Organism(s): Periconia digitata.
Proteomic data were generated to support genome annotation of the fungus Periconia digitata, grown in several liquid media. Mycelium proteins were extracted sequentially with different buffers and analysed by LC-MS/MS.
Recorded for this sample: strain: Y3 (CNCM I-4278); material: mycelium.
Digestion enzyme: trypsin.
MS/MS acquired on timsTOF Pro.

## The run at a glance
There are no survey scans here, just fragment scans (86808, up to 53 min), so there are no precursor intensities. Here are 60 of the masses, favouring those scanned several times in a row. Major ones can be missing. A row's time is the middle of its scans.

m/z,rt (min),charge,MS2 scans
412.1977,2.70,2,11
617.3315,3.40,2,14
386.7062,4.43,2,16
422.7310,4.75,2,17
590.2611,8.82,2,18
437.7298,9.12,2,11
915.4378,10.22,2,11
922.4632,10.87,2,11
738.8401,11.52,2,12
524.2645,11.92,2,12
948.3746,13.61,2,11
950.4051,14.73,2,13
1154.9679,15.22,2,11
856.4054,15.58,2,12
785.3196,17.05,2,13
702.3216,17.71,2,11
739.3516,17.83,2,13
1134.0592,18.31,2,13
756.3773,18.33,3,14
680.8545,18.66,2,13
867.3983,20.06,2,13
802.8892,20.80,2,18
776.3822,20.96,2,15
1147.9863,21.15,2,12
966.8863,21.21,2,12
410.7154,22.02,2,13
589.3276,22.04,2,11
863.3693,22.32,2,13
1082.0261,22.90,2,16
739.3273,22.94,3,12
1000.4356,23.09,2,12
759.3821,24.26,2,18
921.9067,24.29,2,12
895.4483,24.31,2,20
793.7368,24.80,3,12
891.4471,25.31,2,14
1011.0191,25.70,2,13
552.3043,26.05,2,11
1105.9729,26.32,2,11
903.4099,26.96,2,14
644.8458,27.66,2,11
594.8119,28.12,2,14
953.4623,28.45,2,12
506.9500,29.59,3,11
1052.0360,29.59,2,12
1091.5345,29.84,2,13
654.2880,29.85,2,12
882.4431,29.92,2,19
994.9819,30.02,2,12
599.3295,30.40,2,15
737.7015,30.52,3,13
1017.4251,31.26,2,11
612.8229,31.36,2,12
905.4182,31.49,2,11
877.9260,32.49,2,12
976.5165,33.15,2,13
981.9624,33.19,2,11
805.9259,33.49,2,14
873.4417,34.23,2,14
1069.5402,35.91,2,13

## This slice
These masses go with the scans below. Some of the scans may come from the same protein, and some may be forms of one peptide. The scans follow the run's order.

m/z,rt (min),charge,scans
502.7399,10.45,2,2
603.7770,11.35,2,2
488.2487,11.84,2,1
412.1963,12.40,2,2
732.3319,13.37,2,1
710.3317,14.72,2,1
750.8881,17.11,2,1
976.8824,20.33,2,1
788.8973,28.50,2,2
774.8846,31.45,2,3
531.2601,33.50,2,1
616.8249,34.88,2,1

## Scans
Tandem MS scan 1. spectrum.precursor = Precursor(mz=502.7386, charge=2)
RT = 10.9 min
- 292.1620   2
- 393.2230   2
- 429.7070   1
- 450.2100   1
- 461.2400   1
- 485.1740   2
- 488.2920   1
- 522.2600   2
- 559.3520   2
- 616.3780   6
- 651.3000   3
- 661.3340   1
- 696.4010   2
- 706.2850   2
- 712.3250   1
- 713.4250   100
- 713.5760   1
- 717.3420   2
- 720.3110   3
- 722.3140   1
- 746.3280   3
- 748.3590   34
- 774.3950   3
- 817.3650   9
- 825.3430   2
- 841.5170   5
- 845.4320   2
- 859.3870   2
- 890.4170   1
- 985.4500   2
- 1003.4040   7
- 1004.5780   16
Marked peaks: 748.3590 y6, 651.3000 y5, 859.3870 y7-NH3, 522.2600 y4, 393.2230 y3, 429.7070 y7-H2O^2+
Possible identities:
#1 AGQPEEFAR - 0.99
Source protein: Ketoreductase domain-containing protein (PDIGIT_LOCUS13046, A0A9W4URP0)

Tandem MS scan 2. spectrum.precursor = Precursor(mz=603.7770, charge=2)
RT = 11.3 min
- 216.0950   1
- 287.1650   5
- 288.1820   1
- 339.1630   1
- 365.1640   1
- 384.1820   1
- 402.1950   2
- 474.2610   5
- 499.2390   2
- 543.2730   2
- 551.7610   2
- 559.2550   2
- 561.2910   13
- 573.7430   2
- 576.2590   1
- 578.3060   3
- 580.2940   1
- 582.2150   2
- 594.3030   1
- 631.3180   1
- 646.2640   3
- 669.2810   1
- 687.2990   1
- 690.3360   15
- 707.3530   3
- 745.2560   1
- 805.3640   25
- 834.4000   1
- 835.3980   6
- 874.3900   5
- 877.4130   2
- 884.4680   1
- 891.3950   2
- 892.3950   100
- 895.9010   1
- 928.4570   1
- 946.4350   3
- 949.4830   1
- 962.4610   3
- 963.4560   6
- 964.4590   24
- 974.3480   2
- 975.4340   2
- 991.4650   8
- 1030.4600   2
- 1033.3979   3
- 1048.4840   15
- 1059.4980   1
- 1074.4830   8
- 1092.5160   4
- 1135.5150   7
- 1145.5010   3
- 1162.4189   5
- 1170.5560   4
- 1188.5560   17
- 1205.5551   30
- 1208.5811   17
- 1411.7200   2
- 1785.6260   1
Marked peaks: 892.3950 y8, 805.3640 y7, 1048.4840 y10, 690.3360 y6, 561.2910 y5, 991.4650 y9, 1135.5150 y11, 474.2610 y4, 874.3900 y8-H2O, 646.2640 b7, 402.1950 b5, 559.2550 y11-H2O^2+, 384.1820 b5-H2O, 216.0950 b3
Possible identities:
#1 ASGVSDESGELR - 0.99
Source protein: 1-acyl-sn-glycerol-3-phosphate acyltransferase (PDIGIT_LOCUS14038, A0A9W4UQ22)

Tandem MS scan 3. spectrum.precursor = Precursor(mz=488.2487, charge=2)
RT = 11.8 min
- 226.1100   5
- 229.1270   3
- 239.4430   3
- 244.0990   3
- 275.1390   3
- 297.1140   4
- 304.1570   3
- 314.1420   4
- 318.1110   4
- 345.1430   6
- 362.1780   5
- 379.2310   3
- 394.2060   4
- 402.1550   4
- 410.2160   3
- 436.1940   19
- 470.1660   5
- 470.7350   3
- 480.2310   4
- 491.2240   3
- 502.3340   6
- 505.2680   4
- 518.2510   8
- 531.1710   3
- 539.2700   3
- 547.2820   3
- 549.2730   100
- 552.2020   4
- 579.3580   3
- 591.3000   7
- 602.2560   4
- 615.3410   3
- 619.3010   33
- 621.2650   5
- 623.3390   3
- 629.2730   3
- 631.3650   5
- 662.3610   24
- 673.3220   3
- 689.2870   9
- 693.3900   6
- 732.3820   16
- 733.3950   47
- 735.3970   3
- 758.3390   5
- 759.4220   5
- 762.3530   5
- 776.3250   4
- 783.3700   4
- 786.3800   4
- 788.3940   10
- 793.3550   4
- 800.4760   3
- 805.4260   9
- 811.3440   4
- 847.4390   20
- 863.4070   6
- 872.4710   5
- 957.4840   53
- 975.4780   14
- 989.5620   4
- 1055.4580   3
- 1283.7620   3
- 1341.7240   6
Marked peaks: 549.2730 y4, 733.3950 y6, 662.3610 y5, 847.4390 y7, 436.1940 y3, 297.1140 b3-NH3, 314.1420 b3, 783.3700 b7-H2O, 623.3390 b6-H2O, 275.1390 y4^2+
Possible identities:
#1 QNAILTC[Carbamidomethyl]R - 0.85
Source protein: DNA-directed RNA polymerase subunit (PDIGIT_LOCUS1876, A0A9W4U2Q5)

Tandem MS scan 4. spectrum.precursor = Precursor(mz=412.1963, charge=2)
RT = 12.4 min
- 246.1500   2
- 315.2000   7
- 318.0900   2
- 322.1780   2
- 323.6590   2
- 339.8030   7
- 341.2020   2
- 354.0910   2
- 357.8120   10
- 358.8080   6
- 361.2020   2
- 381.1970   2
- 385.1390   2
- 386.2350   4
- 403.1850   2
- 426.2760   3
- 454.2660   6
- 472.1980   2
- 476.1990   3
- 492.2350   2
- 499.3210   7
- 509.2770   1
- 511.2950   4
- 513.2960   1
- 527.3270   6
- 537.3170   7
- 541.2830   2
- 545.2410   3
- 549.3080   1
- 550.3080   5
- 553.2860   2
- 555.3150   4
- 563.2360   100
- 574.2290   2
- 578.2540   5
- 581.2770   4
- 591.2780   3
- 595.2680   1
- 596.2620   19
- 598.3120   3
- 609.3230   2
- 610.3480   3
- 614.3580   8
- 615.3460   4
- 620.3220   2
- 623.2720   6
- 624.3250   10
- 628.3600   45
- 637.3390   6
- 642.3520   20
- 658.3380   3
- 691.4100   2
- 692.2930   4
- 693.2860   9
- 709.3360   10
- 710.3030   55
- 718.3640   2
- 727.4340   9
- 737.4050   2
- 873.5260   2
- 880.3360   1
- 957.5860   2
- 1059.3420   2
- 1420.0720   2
Marked peaks: no ion series assigned
Possible identities: unidentified

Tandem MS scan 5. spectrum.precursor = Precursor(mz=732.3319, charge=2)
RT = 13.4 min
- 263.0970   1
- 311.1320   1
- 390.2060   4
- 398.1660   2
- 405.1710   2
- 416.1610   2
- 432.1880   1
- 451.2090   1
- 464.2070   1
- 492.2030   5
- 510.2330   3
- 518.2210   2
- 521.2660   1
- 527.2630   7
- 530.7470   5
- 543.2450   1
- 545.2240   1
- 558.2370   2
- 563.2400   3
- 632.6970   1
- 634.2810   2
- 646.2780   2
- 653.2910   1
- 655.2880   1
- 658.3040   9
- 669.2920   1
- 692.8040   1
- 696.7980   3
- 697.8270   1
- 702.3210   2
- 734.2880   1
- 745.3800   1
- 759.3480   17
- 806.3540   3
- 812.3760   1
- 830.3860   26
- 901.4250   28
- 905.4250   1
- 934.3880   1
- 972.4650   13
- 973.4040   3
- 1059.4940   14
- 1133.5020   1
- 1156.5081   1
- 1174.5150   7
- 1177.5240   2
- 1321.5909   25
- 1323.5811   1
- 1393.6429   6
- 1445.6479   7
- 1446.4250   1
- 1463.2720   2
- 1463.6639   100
Marked peaks: 1463.6639 parent, 901.4250 y8, 830.3860 y7, 1321.5909 y12, 759.3480 y6, 1059.4940 y10, 972.4650 y9, 658.3040 y5, 527.2630 y4, 1174.5150 y11, 492.2030 b5, 390.2060 y3, 563.2400 b6, 806.3540 b9, 510.2330 y4-NH3, 634.2810 b7, 405.1710 b4, 1156.5081 y11-H2O, 545.2240 b6-H2O, 464.2070 a5, 812.3760 y7-H2O, 451.2090 y8^2+
Possible identities:
#1 AAFDSAAATMHSQR - 0.99
Source protein: 1-acyl-sn-glycerol-3-phosphate acyltransferase (PDIGIT_LOCUS14038, A0A9W4UQ22)

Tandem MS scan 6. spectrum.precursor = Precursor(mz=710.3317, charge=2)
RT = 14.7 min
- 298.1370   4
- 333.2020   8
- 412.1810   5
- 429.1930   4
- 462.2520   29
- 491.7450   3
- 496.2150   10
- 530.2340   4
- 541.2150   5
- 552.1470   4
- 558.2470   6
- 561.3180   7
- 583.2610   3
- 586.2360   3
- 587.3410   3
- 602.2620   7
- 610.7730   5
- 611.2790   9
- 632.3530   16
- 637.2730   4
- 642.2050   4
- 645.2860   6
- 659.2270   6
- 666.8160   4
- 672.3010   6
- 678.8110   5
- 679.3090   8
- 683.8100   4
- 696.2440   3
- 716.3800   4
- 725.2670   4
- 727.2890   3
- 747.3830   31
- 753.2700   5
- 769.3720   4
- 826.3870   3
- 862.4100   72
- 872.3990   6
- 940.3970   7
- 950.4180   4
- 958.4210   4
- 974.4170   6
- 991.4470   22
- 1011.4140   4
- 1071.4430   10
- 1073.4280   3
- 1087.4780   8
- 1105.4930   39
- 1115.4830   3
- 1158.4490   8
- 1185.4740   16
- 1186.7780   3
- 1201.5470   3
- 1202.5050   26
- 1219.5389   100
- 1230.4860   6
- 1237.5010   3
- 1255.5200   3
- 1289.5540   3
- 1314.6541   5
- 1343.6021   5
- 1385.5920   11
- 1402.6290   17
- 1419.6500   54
Marked peaks: 1219.5389 y11, 862.4100 y8, 1419.6500 parent, 1105.4930 y10, 747.3830 y7, 462.2520 y4, 1202.5050 y11-NH3, 991.4470 y9, 632.3530 y6, 1087.4780 y10-H2O, 561.3180 y5, 940.3970 b9-H2O, 974.4170 y9-NH3, 558.2470 b5, 541.2150 b5-NH3, 412.1810 b4-NH3, 298.1370 b3-NH3, 958.4210 b9, 666.8160 y12^2+, 1255.5200 b12-H2O, 1201.5470 y11-H2O
Possible identities:
#1 SINNEDDAVESVK - 0.99
Source protein: Hydantoin racemase (PDIGIT_LOCUS14054, A0A9W4UQ29)

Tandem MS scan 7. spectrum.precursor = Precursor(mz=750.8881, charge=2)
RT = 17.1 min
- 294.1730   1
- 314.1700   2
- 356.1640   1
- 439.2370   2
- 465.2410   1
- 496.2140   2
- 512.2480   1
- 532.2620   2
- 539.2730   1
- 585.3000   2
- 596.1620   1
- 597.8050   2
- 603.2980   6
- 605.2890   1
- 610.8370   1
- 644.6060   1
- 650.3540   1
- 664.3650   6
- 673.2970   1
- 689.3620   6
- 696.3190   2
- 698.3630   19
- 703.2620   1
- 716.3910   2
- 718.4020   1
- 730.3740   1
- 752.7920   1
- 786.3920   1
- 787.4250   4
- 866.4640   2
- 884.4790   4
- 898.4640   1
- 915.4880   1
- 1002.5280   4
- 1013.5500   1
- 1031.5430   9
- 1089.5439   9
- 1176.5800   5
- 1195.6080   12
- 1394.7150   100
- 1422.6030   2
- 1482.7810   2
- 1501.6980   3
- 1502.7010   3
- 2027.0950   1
Marked peaks: no ion series assigned
Possible identities: no confident match

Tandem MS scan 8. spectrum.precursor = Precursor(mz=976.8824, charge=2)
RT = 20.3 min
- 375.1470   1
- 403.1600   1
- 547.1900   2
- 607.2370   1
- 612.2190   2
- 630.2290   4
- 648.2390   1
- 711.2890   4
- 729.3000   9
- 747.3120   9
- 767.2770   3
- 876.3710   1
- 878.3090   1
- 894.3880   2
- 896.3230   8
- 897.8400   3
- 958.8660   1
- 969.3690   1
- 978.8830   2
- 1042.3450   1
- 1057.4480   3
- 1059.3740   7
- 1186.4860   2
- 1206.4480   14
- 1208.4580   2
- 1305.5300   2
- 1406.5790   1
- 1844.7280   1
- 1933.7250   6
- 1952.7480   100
Marked peaks: 1952.7480 parent, 1206.4480 y9, 747.3120 b8, 729.3000 b8-H2O, 896.3230 y7, 1059.3740 y8, 630.2290 b7-H2O, 1057.4480 b10, 767.2770 y6, 897.8400 y15^2+, 894.3880 b9, 1186.4860 b11, 547.1900 b6, 1305.5300 y10, 648.2390 b7, 876.3710 b9-H2O, 1406.5790 y11, 878.3090 y7-H2O, 1042.3450 y8-NH3, 375.1470 internal EGST
Possible identities:
#1 SADEGSTVFYEC[Carbamidomethyl]EC[Carbamidomethyl]GNK - 0.90
Source protein: DNA-directed RNA polymerase subunit (PDIGIT_LOCUS1876, A0A9W4U2Q5)

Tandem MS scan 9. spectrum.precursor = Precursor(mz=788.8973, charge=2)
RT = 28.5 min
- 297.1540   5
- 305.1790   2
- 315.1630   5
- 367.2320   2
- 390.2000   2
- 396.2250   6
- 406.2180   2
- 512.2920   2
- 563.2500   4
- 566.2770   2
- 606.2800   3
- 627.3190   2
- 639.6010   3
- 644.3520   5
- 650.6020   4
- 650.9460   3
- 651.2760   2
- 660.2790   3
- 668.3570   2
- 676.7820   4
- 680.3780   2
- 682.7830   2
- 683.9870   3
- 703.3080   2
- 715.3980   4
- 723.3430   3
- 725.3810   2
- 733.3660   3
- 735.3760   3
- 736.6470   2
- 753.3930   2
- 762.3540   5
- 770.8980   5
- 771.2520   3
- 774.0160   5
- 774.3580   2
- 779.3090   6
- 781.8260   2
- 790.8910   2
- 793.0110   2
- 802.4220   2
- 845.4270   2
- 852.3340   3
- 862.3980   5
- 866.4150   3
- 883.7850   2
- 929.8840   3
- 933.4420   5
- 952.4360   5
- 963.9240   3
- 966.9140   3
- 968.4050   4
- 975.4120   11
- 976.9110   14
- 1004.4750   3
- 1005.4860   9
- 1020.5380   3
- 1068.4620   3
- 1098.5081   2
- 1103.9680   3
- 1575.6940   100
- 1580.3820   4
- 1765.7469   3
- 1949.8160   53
Marked peaks: 933.4420 y8, 862.3980 y7, 644.3520 b7, 563.2500 y4, 715.3980 b8, 733.3660 y6, 1004.4750 y9, 753.3930 y14^2+
Possible identities:
#1 ALSSTIAAEGLEVC[Carbamidomethyl]R - 0.90
Source protein: Acyl-coenzyme A oxidase (PDIGIT_LOCUS11394, A0A9W4UP75)

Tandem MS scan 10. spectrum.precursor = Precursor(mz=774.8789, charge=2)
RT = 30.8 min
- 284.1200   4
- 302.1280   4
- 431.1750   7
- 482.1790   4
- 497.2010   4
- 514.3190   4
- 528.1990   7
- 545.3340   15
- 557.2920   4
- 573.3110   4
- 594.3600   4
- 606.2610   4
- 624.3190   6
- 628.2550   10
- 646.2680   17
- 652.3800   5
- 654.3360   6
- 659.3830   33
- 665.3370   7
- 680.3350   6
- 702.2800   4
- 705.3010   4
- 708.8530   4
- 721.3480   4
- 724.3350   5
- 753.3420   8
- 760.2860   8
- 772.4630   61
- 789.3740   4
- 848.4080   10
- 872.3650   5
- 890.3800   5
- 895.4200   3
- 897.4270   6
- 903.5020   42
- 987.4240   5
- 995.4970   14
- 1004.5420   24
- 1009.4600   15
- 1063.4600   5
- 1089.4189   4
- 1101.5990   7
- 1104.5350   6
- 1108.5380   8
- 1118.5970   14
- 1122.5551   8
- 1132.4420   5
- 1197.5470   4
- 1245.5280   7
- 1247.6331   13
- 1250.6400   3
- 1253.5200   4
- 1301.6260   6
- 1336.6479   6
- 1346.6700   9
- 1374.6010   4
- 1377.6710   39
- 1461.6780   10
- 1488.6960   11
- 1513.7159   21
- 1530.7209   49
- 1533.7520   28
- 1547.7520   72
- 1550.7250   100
Marked peaks: 772.4630 y7, 903.5020 y8, 659.3830 y6, 1004.5420 y9, 646.2680 b6, 545.3340 y5, 1118.5970 y10, 1247.6331 y11, 628.2550 b6-H2O, 760.2860 b7-NH3, 431.1750 b4, 665.3370 y12-NH3^2+, 528.1990 b5-NH3, 624.3190 y11^2+, 872.3650 b8-H2O, 987.4240 b9-NH3, 890.3800 b8, 302.1280 b3, 284.1200 b3-H2O, 708.8530 y13-NH3^2+
Possible identities:
#1 DSVENTMLNGTVIR - 0.99
Source protein: Ketoreductase domain-containing protein (PDIGIT_LOCUS13046, A0A9W4URP0)

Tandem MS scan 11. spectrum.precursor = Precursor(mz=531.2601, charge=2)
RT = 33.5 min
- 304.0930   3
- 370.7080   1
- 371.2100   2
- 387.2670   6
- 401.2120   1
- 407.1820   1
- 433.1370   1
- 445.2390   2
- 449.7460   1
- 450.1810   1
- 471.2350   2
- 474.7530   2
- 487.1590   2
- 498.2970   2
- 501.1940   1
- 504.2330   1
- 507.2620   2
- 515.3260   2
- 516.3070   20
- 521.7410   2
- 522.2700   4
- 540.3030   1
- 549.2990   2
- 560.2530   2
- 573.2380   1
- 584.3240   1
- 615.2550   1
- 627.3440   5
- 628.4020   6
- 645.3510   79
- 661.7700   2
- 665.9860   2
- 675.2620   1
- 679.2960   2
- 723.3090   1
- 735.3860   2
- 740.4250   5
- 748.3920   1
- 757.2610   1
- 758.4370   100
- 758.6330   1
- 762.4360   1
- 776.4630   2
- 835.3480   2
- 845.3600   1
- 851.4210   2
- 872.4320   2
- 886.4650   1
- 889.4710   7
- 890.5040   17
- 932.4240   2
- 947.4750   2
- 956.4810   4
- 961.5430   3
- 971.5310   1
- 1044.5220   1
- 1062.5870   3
Marked peaks: 758.4370 y6, 645.3510 y5, 516.3070 y4, 889.4710 y7, 387.2670 y3, 627.3440 y5-H2O, 740.4250 y6-H2O, 304.0930 b3, 498.2970 y4-H2O, 445.2390 y7^2+, 371.2100 y6-NH3^2+, 675.2620 b6
Possible identities:
#1 DGMLEELVR - 0.99
Source protein: 1-acyl-sn-glycerol-3-phosphate acyltransferase (PDIGIT_LOCUS14038, A0A9W4UQ22)

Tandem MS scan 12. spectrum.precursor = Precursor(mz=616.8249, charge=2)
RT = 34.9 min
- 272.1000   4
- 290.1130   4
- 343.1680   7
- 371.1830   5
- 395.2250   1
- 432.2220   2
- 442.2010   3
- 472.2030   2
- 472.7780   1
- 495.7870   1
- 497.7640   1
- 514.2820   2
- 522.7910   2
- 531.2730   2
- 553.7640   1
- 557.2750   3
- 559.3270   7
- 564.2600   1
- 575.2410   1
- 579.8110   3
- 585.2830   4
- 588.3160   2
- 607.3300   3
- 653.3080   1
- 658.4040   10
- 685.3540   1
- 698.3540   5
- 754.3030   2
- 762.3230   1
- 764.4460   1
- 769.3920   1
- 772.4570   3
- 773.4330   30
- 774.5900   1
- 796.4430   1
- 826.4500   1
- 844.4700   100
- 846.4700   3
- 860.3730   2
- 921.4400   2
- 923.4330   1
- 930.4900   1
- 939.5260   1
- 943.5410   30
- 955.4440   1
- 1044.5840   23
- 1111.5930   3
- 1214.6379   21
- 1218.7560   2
Marked peaks: 844.4700 y8, 943.5410 y9, 773.4330 y7, 1044.5840 y10, 658.4040 y6, 290.1130 b3, 272.1000 b3-H2O, 579.8110 y11-NH3^2+, 442.2010 b5-H2O, 588.3160 y11^2+, 514.2820 y10-NH3^2+, 522.7910 y10^2+, 860.3730 b9, 826.4500 y8-H2O, 955.4440 b10-H2O, 575.2410 b6
Possible identities:
#1 GMTVADVDALLK - 0.99
Source protein: 1-acyl-sn-glycerol-3-phosphate acyltransferase (PDIGIT_LOCUS14038, A0A9W4UQ22)

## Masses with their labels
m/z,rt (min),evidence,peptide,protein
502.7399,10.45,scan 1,AGQPEEFAR,Ketoreductase domain-containing protein (A0A9W4URP0)
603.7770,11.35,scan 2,ASGVSDESGELR,1-acyl-sn-glycerol-3-phosphate acyltransferase (A0A9W4UQ22)
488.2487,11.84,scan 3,QNAILTC[Carbamidomethyl]R,DNA-directed RNA polymerase subunit (A0A9W4U2Q5)
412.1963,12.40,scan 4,unassigned,-
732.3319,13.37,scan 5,AAFDSAAATMHSQR,1-acyl-sn-glycerol-3-phosphate acyltransferase (A0A9W4UQ22)
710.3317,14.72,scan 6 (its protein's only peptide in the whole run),SINNEDDAVESVK,Hydantoin racemase (A0A9W4UQ29) (rests on one peptide)
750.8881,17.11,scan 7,unassigned,-
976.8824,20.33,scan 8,SADEGSTVFYEC[Carbamidomethyl]EC[Carbamidomethyl]GNK,DNA-directed RNA polymerase subunit (A0A9W4U2Q5)
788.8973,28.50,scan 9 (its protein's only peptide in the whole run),ALSSTIAAEGLEVC[Carbamidomethyl]R,Acyl-coenzyme A oxidase (A0A9W4UP75) (rests on one peptide)
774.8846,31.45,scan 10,DSVENTMLNGTVIR,Ketoreductase domain-containing protein (A0A9W4URP0)
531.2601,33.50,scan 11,DGMLEELVR,1-acyl-sn-glycerol-3-phosphate acyltransferase (A0A9W4UQ22)
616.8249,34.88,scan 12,GMTVADVDALLK,1-acyl-sn-glycerol-3-phosphate acyltransferase (A0A9W4UQ22)

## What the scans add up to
- Scans 1 and 10: 2 peptides of Ketoreductase domain-containing protein (PDIGIT_LOCUS13046, A0A9W4URP0). These scans cover residues 304-312 and 316-329 of its 340 residues.
- Scans 2, 5, 11 and 12: 4 peptides of 1-acyl-sn-glycerol-3-phosphate acyltransferase (PDIGIT_LOCUS14038, A0A9W4UQ22). These scans cover residues 172-185, 258-269, 273-281 and 297-308 of its 311 residues.
- Scans 3 and 8: 2 peptides of DNA-directed RNA polymerase subunit (PDIGIT_LOCUS1876, A0A9W4U2Q5). These scans cover residues 24-31 and 100-116 of its 121 residues.